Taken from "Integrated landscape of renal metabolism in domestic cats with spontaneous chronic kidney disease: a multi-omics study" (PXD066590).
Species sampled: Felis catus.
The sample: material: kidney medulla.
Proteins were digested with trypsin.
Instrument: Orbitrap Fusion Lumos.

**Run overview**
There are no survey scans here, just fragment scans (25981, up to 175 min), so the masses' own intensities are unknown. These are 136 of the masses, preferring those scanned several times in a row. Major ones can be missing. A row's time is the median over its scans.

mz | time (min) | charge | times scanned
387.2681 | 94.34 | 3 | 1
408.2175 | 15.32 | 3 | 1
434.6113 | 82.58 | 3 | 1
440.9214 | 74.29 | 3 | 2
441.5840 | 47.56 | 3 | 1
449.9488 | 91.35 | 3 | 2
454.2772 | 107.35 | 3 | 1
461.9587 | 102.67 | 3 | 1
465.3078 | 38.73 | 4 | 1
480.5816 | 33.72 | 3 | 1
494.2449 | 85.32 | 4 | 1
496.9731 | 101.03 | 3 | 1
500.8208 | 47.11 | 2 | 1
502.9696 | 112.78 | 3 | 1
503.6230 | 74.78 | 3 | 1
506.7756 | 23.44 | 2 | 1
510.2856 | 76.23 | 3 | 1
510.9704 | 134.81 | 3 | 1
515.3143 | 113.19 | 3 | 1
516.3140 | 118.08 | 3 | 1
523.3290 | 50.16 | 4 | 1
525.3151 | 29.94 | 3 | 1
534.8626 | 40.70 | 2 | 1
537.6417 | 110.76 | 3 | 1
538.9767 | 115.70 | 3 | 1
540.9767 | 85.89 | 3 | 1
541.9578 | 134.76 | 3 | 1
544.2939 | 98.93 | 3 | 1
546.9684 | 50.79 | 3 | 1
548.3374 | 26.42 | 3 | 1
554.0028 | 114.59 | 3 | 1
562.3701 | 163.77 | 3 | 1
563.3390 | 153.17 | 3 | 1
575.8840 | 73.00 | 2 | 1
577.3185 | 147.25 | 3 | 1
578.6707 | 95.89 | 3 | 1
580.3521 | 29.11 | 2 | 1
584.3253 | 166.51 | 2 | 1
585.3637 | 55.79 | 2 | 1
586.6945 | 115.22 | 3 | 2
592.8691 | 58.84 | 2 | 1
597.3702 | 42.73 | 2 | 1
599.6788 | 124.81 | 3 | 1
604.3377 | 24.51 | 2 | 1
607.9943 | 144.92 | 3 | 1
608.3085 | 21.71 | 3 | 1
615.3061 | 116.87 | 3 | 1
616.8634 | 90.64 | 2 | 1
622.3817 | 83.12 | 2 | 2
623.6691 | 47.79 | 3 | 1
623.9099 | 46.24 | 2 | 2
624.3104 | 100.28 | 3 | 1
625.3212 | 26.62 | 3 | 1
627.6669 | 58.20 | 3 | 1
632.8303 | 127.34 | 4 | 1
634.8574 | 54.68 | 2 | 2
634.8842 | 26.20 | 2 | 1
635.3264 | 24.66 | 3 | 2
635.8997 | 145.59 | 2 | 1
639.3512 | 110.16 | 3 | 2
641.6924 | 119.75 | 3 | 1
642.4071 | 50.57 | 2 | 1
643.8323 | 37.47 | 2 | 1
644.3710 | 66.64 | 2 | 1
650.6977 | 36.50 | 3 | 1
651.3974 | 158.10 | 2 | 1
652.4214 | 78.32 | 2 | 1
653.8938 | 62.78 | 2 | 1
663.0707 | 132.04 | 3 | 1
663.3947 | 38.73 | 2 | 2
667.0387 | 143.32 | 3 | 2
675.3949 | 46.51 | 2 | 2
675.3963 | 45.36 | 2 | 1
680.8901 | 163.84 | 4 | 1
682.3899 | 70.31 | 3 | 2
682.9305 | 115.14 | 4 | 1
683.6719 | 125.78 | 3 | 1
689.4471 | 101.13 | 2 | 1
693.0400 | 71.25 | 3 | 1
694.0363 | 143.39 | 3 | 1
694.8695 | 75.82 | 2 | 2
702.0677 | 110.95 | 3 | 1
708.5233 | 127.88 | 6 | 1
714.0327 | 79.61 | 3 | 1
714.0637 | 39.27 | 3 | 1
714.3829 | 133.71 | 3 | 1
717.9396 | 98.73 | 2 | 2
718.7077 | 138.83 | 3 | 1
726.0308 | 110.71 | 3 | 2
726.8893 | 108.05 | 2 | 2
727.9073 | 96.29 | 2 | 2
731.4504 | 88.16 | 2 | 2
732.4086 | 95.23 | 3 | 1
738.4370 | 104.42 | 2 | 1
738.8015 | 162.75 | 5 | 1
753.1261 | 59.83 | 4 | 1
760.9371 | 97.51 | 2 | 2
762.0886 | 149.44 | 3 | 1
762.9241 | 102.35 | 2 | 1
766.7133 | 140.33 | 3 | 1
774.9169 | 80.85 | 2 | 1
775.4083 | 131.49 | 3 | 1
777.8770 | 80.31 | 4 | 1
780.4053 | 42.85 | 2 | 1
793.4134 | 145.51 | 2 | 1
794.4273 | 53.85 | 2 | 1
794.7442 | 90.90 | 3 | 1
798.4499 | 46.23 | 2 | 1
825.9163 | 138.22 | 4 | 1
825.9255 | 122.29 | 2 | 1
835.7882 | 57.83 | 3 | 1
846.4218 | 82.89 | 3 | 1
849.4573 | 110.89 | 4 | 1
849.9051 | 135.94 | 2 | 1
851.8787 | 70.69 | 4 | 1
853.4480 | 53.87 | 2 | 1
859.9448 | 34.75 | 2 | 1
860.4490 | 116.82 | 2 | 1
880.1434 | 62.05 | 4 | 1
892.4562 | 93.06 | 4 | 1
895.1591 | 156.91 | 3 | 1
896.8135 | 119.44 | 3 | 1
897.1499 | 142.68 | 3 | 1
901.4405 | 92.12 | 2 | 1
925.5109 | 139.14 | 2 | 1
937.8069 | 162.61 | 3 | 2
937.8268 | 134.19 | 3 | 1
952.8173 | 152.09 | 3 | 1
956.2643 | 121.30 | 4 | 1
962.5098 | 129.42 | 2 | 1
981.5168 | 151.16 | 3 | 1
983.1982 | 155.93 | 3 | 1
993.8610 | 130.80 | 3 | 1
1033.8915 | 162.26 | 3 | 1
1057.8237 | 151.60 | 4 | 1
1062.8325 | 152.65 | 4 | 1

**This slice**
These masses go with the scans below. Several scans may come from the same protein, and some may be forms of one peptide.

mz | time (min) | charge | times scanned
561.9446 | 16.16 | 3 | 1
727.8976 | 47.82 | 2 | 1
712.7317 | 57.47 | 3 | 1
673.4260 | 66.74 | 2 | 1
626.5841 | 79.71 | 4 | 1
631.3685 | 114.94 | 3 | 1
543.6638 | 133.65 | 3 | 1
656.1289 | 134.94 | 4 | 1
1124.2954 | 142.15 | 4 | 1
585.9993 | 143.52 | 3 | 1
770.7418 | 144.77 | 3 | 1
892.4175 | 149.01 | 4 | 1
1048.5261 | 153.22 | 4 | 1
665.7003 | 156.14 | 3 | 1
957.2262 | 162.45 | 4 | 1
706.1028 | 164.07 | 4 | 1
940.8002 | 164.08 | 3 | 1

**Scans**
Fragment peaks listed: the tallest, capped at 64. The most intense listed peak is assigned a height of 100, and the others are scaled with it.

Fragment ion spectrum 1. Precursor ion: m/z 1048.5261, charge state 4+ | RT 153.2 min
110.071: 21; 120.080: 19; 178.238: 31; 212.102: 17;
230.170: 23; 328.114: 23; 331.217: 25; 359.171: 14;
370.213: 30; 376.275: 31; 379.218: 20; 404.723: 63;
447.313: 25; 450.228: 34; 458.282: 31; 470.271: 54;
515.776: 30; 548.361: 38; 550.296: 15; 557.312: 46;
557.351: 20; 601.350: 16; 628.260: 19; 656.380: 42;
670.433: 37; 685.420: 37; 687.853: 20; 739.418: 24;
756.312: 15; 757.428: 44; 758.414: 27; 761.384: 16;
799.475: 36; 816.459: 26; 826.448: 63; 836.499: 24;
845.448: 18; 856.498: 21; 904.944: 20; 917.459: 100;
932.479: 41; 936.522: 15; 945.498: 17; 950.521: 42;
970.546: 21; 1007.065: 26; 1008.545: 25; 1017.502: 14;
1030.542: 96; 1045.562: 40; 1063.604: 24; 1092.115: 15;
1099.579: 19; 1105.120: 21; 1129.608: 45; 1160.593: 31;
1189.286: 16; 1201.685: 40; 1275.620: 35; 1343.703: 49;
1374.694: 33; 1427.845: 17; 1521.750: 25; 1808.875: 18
Plausible peptides: {"(+229.16)-TPEVTC(+57.02)LVVDLGPDDSDVQITWFVDNTEMHTAK(+229.16)": "low", "(+229.16)-TPEVTC(+57.02)LVVDLGPDDSNVQITWFVDNTEMHTAK(+229.16) via the M+1 peak": "low"}
Protein: Ig-like domain-containing protein (A0ABI7Y2L6), if the peptide is right
Identified fragments (first sequence):
immonium H	110.071
immonium F	120.080
tag ion	230.170
int PDD	328.114
b1	331.217
y1	376.275
y2	447.313
y3	548.361
b3	557.312
b4	656.380
y4	685.420
y10²⁺	687.853
b5-H2O	739.418
b5	757.428
y11²⁺	761.384
y5	816.459
y13²⁺	904.944
b6	917.459
y6	945.498
b7	1030.542
b8	1129.608
y8	1160.593
y9	1275.620
b10	1343.703
y10	1374.694
y11	1521.750
y13	1808.875

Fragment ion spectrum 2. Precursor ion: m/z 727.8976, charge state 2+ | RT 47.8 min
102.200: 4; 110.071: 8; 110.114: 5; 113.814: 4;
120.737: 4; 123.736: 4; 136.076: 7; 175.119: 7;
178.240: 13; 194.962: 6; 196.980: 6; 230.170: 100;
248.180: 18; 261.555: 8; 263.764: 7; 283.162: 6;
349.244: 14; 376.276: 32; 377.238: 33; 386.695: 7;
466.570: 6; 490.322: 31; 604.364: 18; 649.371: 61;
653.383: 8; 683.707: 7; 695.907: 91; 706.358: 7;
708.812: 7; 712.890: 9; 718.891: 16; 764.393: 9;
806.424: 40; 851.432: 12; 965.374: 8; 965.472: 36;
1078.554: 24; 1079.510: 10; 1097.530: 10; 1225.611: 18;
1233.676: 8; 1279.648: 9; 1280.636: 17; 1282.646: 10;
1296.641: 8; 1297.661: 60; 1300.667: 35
Plausible peptides: {"(+229.16)-FLNSDGSEK(+229.16)": "high"}
Protein: Prostacyclin synthase (PTGIS, A0ABI7XVQ9)
Identified fragments:
tag ion	230.170
a1	349.244
y1	376.276
b1	377.238
b2	490.322
b3	604.364
y4	649.371
p-H2O²⁺	718.891
y5	764.393
b5	806.424
y6	851.432
y7	965.472
y8	1078.554
b8	1079.510

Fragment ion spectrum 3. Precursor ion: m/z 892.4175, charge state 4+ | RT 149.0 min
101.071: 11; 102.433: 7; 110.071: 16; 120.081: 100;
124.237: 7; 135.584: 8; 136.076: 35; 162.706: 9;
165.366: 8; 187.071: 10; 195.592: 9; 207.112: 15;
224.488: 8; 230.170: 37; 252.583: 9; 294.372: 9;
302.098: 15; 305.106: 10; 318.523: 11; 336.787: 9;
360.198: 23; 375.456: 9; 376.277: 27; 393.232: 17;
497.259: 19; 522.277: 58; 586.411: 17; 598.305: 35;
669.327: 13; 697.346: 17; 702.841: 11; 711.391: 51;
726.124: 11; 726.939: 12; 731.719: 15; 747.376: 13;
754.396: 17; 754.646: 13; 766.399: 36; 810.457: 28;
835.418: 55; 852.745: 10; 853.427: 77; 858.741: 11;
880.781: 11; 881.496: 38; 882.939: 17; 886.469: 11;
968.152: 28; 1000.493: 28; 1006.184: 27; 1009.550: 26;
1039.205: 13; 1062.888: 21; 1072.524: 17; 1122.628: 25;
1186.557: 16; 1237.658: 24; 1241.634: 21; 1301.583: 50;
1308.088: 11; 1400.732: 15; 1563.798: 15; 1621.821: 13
Plausible peptides: {"(+229.16)-YEPFSFADDIGSNNC(+57.02)GYYDLQAVLTHQGR": "high"}
Protein: Ubiquitin carboxyl-terminal hydrolase (USP14, A0ABI7WMJ3)
Identified fragments:
immonium Q	101.071
immonium H	110.071
immonium F	120.081
immonium Y	136.076
int AD	187.071
tag ion	230.170
int ADD	302.098
y3	360.198
b1	393.232
y4	497.259
b2	522.277
y5	598.305
y6	711.391
b4	766.399
y7	810.457
b5-H2O	835.418
b5	853.427
y8	881.496
b6	1000.493
y9	1009.550
y10	1122.628
b8	1186.557
y11	1237.658
b9	1301.583
y12	1400.732
y13	1563.798

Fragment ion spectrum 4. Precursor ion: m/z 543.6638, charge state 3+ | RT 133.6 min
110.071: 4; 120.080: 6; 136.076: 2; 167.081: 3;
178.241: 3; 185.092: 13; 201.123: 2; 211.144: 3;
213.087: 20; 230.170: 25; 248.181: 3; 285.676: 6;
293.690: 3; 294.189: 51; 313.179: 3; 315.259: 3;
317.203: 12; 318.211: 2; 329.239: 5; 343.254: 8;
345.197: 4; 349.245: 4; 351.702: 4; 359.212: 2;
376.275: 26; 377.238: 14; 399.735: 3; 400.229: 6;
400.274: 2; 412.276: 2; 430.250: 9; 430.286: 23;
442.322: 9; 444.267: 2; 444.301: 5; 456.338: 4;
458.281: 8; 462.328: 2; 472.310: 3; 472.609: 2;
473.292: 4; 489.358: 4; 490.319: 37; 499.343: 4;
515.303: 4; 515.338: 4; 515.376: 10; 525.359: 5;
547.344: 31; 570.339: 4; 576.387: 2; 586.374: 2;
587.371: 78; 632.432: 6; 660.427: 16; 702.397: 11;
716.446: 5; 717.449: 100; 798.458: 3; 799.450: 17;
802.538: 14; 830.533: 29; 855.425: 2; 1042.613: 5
Plausible peptides: {"(+229.16)-FIGIGLPDPNK(+229.16)": "high"}
Protein: Dihydropyrimidine dehydrogenase [NADP(+)] (DPYD, A0ABI7YEE6)
Identified fragments:
immonium F	120.080
int PD-CO	185.092
int LP	211.144
int PD	213.087
tag ion	230.170
y3-NH3²⁺	285.676
y3²⁺	294.189
a1	349.245
y4²⁺	351.702
y1	376.275
b1	377.238
y5²⁺	400.229
a2	462.328
b2-H2O	472.310
y2-NH3	473.292
b2	490.319
b3	547.344
y9²⁺	570.339
y3	587.371
a4	632.432
b4	660.427
y4	702.397
b5	717.449
y5	799.450
a6	802.538
b6	830.533
b8	1042.613

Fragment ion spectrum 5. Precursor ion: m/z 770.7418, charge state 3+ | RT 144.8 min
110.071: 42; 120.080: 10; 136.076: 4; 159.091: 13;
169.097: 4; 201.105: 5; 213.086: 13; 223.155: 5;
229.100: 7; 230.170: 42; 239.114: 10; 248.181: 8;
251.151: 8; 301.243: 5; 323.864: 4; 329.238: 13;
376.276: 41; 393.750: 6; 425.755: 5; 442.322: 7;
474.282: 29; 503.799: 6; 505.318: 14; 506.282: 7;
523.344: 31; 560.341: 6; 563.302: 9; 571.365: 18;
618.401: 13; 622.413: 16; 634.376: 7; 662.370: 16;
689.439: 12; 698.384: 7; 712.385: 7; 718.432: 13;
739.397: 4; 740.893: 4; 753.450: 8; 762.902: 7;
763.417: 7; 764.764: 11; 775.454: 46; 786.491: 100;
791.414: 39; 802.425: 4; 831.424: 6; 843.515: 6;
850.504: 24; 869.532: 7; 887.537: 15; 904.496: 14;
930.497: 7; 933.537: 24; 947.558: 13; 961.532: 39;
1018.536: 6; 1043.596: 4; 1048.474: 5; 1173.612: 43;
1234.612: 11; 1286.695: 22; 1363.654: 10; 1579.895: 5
Plausible peptides: {"(+229.16)-FEGVELNTDEPPMVFK(+229.16)": "high"}
Protein: Ubiquitin carboxyl-terminal hydrolase (USP14, A0ABI7WMJ3)
Identified fragments:
immonium F	120.080
tag ion	230.170
y1	376.276
y5²⁺	425.755
y6²⁺	474.282
b2	506.282
y2	523.344
b3	563.302
y3	622.413
a4	634.376
b4	662.370
y4	753.450
a5	763.417
b5	791.414
y5	850.504
b6	904.496
y6	947.558
b7	1018.536
y8-H2O	1173.612
b9	1234.612
b10	1363.654

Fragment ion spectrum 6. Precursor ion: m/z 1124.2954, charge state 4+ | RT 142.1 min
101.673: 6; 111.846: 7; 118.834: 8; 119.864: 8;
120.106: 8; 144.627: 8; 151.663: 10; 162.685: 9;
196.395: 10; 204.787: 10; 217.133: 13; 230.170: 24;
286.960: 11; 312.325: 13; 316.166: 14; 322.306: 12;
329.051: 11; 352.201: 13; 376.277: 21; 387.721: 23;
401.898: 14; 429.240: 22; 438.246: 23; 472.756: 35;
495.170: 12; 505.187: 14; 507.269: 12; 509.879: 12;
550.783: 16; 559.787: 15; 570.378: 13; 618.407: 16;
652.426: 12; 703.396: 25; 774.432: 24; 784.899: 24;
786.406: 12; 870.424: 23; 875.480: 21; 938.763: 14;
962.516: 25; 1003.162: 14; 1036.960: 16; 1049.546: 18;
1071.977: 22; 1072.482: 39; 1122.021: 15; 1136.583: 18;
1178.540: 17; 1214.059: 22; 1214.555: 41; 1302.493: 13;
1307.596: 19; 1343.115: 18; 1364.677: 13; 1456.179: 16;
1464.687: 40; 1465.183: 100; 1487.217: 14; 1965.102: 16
Plausible peptides: {"(+229.16)-TPFQATSSSLDTVPFASVANVAC(+57.02)GDGDEGREHYFLC(+57.02)K(+229.16) via the M+2 peak": "fairly high"}
Protein: CD93 molecule (CD93, A0ABI7VVP1)
Identified fragments:
tag ion	230.170
int PFA	316.166
y1	376.277
b4	703.396
b5	774.432
y12²⁺	870.424
b6	875.480
b7	962.516
b8	1049.546
y16²⁺	1071.977
y16²⁺+i	1072.482
b9	1136.583
y18²⁺	1178.540
y19²⁺	1214.059
y19²⁺+i	1214.555
b11	1364.677
y24-NH3²⁺	1456.179
y24²⁺	1464.687
y24²⁺+i	1465.183

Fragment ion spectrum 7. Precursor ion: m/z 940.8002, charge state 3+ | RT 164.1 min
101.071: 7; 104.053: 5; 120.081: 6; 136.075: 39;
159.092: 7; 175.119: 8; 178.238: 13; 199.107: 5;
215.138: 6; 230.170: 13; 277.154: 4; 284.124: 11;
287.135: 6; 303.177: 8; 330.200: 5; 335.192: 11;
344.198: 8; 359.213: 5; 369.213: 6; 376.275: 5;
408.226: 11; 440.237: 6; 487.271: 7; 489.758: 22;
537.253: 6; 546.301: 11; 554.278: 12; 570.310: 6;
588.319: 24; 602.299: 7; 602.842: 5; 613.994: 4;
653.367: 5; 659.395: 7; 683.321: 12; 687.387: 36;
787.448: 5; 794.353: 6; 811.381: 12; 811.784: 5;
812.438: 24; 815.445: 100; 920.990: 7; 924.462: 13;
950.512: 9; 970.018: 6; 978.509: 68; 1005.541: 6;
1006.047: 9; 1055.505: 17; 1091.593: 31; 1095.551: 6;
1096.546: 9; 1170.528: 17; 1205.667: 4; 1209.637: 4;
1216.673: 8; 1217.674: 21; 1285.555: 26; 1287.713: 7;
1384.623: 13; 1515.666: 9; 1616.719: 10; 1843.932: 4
Plausible peptides: {"(+229.16)-EQTVQYILTMVDDMLQENHQR": "high"}
Protein: V-type proton ATPase subunit H (ATP6V1H, A0ABI7XEG8)
Identified fragments:
immonium Q	101.071
immonium M	104.053
immonium Y	136.075
y1	175.119
int LT	215.138
tag ion	230.170
int YI	277.154
y2	303.177
b1	359.213
y3	440.237
b2	487.271
y4-NH3	537.253
y4	554.278
b3-H2O	570.310
b3	588.319
a4	659.395
y5	683.321
b4	687.387
a5	787.448
y6-NH3	794.353
y6	811.381
b5	815.445
y7	924.462
a6	950.512
b6	978.509
y8	1055.505
b7	1091.593
y9	1170.528
y10	1285.555
b9-H2O	1287.713
y11	1384.623
y12	1515.666
y13	1616.719

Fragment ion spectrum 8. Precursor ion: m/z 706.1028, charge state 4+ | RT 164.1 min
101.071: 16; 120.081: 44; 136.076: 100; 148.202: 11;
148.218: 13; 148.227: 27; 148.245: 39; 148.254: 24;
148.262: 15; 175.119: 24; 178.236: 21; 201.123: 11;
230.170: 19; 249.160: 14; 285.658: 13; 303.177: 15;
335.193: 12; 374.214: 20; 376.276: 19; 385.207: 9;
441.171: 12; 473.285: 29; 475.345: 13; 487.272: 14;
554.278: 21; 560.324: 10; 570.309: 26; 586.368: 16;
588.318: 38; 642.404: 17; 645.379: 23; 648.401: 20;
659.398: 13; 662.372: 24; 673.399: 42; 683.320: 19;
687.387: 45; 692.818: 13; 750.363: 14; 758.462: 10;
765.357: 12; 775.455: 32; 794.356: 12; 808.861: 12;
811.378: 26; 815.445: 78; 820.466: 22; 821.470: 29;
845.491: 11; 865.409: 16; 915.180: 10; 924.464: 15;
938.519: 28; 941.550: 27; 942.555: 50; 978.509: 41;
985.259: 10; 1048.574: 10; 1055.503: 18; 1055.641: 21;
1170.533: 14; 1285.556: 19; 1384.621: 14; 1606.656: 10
Plausible peptides: {"(+229.16)-EQTVQYILTMVDDMLQENHQR via the M+1 peak": "high"}
Protein: V-type proton ATPase subunit H (ATP6V1H, A0ABI7XEG8)
Identified fragments:
immonium Q	101.071
immonium Y	136.076
y1	175.119
int TV	201.123
tag ion	230.170
y2	303.177
b2	487.272
y4	554.278
a3	560.324
b3-H2O	570.309
b3	588.318
y5	683.320
b4	687.387
y11²⁺	692.818
y6-NH3	794.356
y13²⁺	808.861
y6	811.378
b5	815.445
y14²⁺	865.409
y7	924.464
b6	978.509
y8	1055.503
y9	1170.533
y10	1285.556
y11	1384.621

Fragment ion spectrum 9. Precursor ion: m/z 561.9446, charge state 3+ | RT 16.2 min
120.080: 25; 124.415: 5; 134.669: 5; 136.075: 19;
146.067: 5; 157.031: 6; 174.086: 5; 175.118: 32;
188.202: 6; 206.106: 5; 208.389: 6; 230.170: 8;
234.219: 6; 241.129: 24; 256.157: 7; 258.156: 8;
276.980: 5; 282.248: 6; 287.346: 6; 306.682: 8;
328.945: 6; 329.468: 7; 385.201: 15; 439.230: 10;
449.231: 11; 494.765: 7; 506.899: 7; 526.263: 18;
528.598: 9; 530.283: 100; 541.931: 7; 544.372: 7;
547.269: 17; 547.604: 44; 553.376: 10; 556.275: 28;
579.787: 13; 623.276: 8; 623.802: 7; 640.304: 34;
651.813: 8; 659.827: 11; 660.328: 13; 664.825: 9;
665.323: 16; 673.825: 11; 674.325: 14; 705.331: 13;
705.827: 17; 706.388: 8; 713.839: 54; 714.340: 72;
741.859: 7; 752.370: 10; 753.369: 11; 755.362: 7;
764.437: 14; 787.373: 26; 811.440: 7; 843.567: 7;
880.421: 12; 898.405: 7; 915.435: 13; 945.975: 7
Plausible peptides: {"TRPREEQFNSTYR": "high"}
Protein: Ig-like domain-containing protein (A0ABI7Y2L6)
Identified fragments:
immonium F	120.080
immonium Y	136.075
y1	175.118
b2-NH3	241.129
b4²⁺	256.157
b2	258.156
b6²⁺	385.201
y3	439.230
b7²⁺	449.231
y4	526.263
p-NH3³⁺	556.275
b9²⁺	579.787
y5-NH3	623.276
y5	640.304
b11-H2O²⁺	664.825
b11²⁺	673.825
b11²⁺+i	674.325
y11-NH3²⁺	705.331
y11-NH3²⁺+i	705.827
y11²⁺	713.839
y11²⁺+i	714.340
b6-NH3	752.370
b12²⁺	755.362
y6	787.373
b7-NH3	880.421
y7-NH3	898.405
y7	915.435

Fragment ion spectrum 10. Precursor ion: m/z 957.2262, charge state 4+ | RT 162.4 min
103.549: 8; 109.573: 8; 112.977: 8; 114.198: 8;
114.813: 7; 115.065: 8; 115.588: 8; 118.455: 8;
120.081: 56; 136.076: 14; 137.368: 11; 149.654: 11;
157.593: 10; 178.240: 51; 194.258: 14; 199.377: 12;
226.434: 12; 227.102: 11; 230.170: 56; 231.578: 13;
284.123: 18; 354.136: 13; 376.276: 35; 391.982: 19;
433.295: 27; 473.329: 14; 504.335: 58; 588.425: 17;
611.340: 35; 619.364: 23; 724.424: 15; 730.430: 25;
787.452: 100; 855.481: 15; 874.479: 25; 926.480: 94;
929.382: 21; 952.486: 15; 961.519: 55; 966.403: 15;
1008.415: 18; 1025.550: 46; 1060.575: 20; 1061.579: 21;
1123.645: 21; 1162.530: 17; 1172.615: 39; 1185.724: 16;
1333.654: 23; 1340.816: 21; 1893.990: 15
Plausible peptides: {"(+229.16)-FYALSDVFC(+57.02)C(+57.02)NETEAEILTGLTVSSPADAGK(+229.16) via the M+2 peak": "fairly high"}
Protein: Ribokinase (RBKS, A0ABI7X180)
Identified fragments:
immonium F	120.081
immonium Y	136.076
tag ion	230.170
int PAD	284.123
y1	376.276
y2	433.295
y3	504.335
b3	611.340
y4	619.364
b4	724.424
y6	787.452
y7	874.479
b6	926.480
y8	961.519
b7	1025.550
y9	1060.575
y9+i	1061.579
b8	1172.615

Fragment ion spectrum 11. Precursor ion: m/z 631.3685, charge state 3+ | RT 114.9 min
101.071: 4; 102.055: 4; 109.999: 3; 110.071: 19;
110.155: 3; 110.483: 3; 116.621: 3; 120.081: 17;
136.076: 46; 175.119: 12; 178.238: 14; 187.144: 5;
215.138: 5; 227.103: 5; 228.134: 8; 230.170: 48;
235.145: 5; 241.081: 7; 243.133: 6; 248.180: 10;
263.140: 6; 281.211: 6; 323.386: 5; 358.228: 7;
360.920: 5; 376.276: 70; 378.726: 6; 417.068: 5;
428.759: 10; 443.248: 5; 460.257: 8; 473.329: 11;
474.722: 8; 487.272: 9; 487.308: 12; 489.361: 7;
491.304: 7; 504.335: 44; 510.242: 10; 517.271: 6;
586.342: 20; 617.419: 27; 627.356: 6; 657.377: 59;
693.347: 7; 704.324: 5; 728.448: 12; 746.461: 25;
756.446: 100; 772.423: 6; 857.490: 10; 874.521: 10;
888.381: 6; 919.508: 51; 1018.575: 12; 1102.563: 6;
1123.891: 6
Plausible peptides: {"(+229.16)-QEVAVYVQELQK(+229.16)": "high"}
Protein: Early endosome antigen 1 (EEA1, A0ABI7XHW7)
Identified fragments:
immonium Q	101.071
immonium E	102.055
immonium Y	136.076
int EL-CO	215.138
int VQ	228.134
tag ion	230.170
int VY-CO	235.145
int EL	243.133
int VY	263.140
b1	358.228
y1	376.276
y5-H2O²⁺	428.759
b2	487.272
y2-NH3	487.308
y2	504.335
b3	586.342
y3	617.419
b4	657.377
y4-H2O	728.448
y4	746.461
b5	756.446
y5-NH3	857.490
y5	874.521
b6	919.508
b7	1018.575

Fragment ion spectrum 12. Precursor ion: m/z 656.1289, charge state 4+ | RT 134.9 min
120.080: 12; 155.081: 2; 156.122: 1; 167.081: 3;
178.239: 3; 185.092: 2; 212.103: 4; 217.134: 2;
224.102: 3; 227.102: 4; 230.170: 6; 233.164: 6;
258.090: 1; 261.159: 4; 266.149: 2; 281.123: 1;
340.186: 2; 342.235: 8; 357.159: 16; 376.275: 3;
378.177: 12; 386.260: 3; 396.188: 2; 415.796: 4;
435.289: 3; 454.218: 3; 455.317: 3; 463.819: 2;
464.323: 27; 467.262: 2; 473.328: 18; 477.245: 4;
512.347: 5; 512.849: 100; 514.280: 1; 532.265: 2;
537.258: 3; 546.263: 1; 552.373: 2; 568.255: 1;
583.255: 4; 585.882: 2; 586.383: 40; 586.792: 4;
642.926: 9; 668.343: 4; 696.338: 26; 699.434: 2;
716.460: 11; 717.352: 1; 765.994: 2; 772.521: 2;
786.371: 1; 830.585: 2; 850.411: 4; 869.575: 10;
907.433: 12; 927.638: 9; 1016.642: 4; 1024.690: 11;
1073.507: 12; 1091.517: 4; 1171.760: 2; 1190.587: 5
Plausible peptides: {"C(+57.02)PVPEIPGGPSVFIFPPK(+229.16)PK(+229.16)": "high"}
Protein: Ig-like domain-containing protein (A0ABI7Y2L6)
Identified fragments:
immonium F	120.080
int PG	155.081
int PS-H2O	167.081
int PS	185.092
int PGG	212.103
int PE	227.102
tag ion	230.170
int FI-CO	233.164
b2	258.090
int FI	261.159
int PEI	340.186
y5³⁺	342.235
b3	357.159
y1	376.275
int PGGPS	396.188
y3²⁺	415.796
y2-H2O	455.317
y4²⁺	464.323
y2	473.328
y5²⁺	512.849
int PPK(+229.16)	552.373
b5	583.255
y6²⁺	586.383
y7²⁺	642.926
a6	668.343
b6	696.338
int FPPK(+229.16)	699.434
y8²⁺	716.460
y9²⁺	765.994
y3	830.585
b8	850.411
b9	907.433
y4	927.638
y5	1024.690
b11-H2O	1073.507
b11	1091.517
y6	1171.760
b12	1190.587

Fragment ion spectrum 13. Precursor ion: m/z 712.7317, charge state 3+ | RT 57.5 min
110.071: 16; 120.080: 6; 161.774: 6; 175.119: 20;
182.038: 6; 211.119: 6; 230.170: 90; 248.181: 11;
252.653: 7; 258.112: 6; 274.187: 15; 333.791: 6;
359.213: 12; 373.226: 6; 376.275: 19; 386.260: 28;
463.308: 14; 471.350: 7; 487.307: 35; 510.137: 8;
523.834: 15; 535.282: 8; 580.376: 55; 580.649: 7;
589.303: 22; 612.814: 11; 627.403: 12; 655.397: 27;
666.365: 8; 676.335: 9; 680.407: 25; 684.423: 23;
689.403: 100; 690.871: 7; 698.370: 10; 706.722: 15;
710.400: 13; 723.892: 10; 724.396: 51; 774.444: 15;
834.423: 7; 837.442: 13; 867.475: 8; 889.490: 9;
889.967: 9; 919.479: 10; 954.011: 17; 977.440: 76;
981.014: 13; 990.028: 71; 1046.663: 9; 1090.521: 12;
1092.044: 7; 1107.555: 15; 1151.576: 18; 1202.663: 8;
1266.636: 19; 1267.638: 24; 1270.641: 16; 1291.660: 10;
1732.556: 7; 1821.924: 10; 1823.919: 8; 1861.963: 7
Plausible peptides: {"(+229.16)-ETESWDIK(+229.16)PESK(+229.16)": "high"}
Protein: Aspartyl aminopeptidase (DNPEP, A0ABI7XXC0)
Identified fragments:
tag ion	230.170
b1	359.213
y1	376.275
y2	463.308
y5²⁺	523.834
y6²⁺	580.376
b3	589.303
b4	676.335
y4	689.403
p-H2O³⁺	706.722
b8²⁺	724.396
y9²⁺	774.444
b10²⁺	837.442
y11²⁺	889.490
b6	977.440
y5	1046.663
b7	1090.521

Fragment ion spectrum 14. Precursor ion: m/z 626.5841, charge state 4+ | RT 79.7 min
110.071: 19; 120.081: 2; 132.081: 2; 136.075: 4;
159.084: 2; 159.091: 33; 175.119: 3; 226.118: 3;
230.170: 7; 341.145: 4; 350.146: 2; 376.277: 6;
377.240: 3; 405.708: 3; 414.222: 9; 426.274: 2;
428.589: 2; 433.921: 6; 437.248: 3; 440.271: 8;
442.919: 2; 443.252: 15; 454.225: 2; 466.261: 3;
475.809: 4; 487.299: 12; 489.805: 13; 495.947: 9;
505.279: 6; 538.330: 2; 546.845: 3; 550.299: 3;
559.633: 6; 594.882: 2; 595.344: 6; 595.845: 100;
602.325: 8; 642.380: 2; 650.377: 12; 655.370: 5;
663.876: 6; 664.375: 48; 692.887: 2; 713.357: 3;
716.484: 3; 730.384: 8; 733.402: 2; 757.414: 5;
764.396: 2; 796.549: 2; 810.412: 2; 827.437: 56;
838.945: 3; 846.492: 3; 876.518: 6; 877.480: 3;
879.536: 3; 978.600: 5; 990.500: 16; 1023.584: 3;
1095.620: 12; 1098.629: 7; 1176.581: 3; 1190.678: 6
Plausible peptides: {"(+229.16)-K(+229.16)YEVPDHWYPQDLQAR": "high"}
Protein: glutathione transferase (A0ABI7ZEY2)
Identified fragments:
immonium H	110.071
immonium Y	136.075
immonium W	159.091
y1	175.119
int PQ	226.118
tag ion	230.170
int PQD	341.145
int PDH	350.146
y7-NH3²⁺	405.708
y7²⁺	414.222
b3²⁺	440.271
b7³⁺	443.252
y4	487.299
b4²⁺	489.805
b8³⁺	505.279
b5²⁺	538.330
b9³⁺	559.633
b6²⁺	595.845
y5	602.325
b7-H2O²⁺	655.370
b7²⁺	664.375
y6-NH3	713.357
y6	730.384
b8²⁺	757.414
y7-NH3	810.412
y7	827.437
b9²⁺	838.945
b3	879.536
b4	978.600
y8	990.500
y9	1176.581
b6	1190.678

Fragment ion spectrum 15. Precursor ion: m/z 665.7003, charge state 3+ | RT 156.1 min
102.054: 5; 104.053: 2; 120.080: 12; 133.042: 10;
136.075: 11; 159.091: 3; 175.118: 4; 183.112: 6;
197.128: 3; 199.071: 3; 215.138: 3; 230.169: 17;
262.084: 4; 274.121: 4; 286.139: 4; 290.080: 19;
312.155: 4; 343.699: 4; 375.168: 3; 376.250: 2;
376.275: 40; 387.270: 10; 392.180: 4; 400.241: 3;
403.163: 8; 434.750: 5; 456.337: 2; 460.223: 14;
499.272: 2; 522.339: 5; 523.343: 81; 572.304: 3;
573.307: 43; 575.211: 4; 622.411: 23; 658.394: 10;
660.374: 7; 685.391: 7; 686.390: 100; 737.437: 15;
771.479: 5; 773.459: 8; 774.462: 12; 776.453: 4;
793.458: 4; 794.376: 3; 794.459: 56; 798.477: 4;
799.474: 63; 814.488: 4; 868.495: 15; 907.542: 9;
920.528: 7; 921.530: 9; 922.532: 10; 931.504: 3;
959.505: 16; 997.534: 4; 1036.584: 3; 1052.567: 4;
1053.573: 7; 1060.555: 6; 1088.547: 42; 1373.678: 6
Plausible peptides: {"(+229.16)-DDLIIC(+57.02)EIGDVFK(+229.16)": "high"}
Protein: POTRA domain-containing protein (SAMM50, A0ABI7YF38)
Identified fragments:
immonium E	102.054
immonium F	120.080
immonium C(cam)	133.042
tag ion	230.169
int C(+57.02)E-CO	262.084
int IC(+57.02)	274.121
int IGD	286.139
int C(+57.02)E	290.080
y1	376.275
int IC(+57.02)E	403.163
b2	460.223
y2	523.343
b3	573.307
y3	622.411
a4	658.394
b4	686.390
y4	737.437
a5	771.479
y5-H2O	776.453
y5	794.459
b5	799.474
y6	907.542
a6	931.504
b6	959.505
y7	1036.584
a7	1060.555
b7	1088.547
b10	1373.678

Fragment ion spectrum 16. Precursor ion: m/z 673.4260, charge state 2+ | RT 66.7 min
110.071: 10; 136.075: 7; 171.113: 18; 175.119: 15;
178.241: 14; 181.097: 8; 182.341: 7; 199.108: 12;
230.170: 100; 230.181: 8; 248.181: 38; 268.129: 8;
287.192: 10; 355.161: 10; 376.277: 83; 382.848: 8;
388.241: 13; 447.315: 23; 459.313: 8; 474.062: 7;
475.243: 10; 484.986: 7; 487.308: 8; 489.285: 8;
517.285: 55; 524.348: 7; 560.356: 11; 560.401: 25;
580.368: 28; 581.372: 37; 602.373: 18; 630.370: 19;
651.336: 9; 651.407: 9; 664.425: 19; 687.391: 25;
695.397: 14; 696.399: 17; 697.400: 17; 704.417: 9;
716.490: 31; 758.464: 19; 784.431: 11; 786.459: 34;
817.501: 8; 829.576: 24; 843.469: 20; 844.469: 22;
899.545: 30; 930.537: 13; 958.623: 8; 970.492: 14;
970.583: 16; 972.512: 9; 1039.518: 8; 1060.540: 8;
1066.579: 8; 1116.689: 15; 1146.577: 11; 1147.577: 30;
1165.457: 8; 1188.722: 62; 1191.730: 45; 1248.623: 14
Plausible peptides: {"(+229.16)-GTEIGVLAK(+229.16)": "high"}
Protein: GTP:AMP phosphotransferase AK3, mitochondrial (AK3, A0ABI7WSE2)
Identified fragments:
tag ion	230.170
b1	287.192
y1	376.277
b2	388.241
y2	447.315
a3	489.285
b3	517.285
y3	560.401
a4	602.373
b4	630.370
p-H2O²⁺	664.425
b5	687.391
y5	716.490
a6	758.464
b6	786.459
y6	829.576
b7	899.545
y7	958.623
b8	970.583

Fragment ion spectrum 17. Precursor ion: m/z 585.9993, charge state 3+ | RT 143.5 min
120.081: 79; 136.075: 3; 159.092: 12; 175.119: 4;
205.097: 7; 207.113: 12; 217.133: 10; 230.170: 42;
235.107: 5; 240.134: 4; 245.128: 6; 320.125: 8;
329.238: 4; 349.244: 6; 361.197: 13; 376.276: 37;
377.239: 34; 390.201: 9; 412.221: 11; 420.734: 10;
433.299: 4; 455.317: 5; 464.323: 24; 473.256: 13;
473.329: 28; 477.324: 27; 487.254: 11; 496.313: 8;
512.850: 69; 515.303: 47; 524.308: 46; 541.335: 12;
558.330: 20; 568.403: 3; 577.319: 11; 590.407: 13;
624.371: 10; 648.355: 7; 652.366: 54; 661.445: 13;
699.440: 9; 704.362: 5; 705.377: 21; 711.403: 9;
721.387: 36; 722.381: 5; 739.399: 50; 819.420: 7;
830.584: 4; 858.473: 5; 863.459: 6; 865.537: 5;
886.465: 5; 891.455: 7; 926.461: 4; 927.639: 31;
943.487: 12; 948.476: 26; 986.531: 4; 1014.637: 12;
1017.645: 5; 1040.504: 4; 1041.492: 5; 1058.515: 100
Plausible peptides: {"(+229.16)-AFEAGWGFALTK(+229.16)": "fairly high"}
Protein: Dihydropyrimidine dehydrogenase [NADP(+)] (DPYD, A0ABI7YEE6)
Identified fragments:
immonium F	120.081
immonium W	159.092
tag ion	230.170
y1	376.276
y2	477.324
b3	577.319
y3	590.407
b4	648.355
y4	661.445
b5	705.377
a6	863.459
y6	865.537
b6	891.455
b7	948.476

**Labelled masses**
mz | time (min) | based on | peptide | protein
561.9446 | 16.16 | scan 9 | TRPREEQFNSTYR | Ig-like domain-containing protein (A0ABI7Y2L6)
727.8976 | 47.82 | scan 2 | (+229.16)-FLNSDGSEK(+229.16) | PTGIS
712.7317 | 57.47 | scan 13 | (+229.16)-ETESWDIK(+229.16)PESK(+229.16) | DNPEP
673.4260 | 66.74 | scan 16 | (+229.16)-GTEIGVLAK(+229.16) | AK3
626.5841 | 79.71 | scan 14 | (+229.16)-K(+229.16)YEVPDHWYPQDLQAR | glutathione transferase (A0ABI7ZEY2)
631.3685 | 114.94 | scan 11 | (+229.16)-QEVAVYVQELQK(+229.16) | EEA1
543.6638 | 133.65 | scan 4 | (+229.16)-FIGIGLPDPNK(+229.16) | DPYD
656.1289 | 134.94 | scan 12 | C(+57.02)PVPEIPGGPSVFIFPPK(+229.16)PK(+229.16) | Ig-like domain-containing protein (A0ABI7Y2L6)
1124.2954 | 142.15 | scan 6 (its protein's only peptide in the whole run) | (+229.16)-TPFQATSSSLDTVPFASVANVAC(+57.02)GDGDEGREHYFLC(+57.02)K(+229.16) via the M+2 peak | CD93 (rests on one peptide)
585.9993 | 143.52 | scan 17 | (+229.16)-AFEAGWGFALTK(+229.16) | DPYD
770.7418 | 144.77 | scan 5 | (+229.16)-FEGVELNTDEPPMVFK(+229.16) | USP14
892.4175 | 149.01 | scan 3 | (+229.16)-YEPFSFADDIGSNNC(+57.02)GYYDLQAVLTHQGR | USP14
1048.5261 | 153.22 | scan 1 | (+229.16)-TPEVTC(+57.02)LVVDLGPDDSDVQITWFVDNTEMHTAK(+229.16) (uncertain) | Ig-like domain-containing protein (A0ABI7Y2L6), if the peptide is right
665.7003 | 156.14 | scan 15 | (+229.16)-DDLIIC(+57.02)EIGDVFK(+229.16) | SAMM50
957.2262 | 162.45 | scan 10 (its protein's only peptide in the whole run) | (+229.16)-FYALSDVFC(+57.02)C(+57.02)NETEAEILTGLTVSSPADAGK(+229.16) via the M+2 peak | RBKS (rests on one peptide)
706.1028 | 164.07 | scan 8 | (+229.16)-EQTVQYILTMVDDMLQENHQR via the M+1 peak | ATP6V1H
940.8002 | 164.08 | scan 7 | (+229.16)-EQTVQYILTMVDDMLQENHQR | ATP6V1H

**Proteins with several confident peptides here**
- Scans 3 and 5: 2 peptides of Ubiquitin carboxyl-terminal hydrolase (USP14, A0ABI7WMJ3). These scans cover residues 94-109 and 480-508 of its 573 residues.
- Scans 4 and 17: 2 peptides of Dihydropyrimidine dehydrogenase [NADP(+)] (DPYD, A0ABI7YEE6). These scans cover residues 280-290 and 563-574 of its 1045 residues.
- Scans 9 and 12: 2 peptides of Ig-like domain-containing protein (A0ABI7Y2L6). These scans cover residues 211-230 and 271-283 of its 431 residues. Scan 1 may belong here too.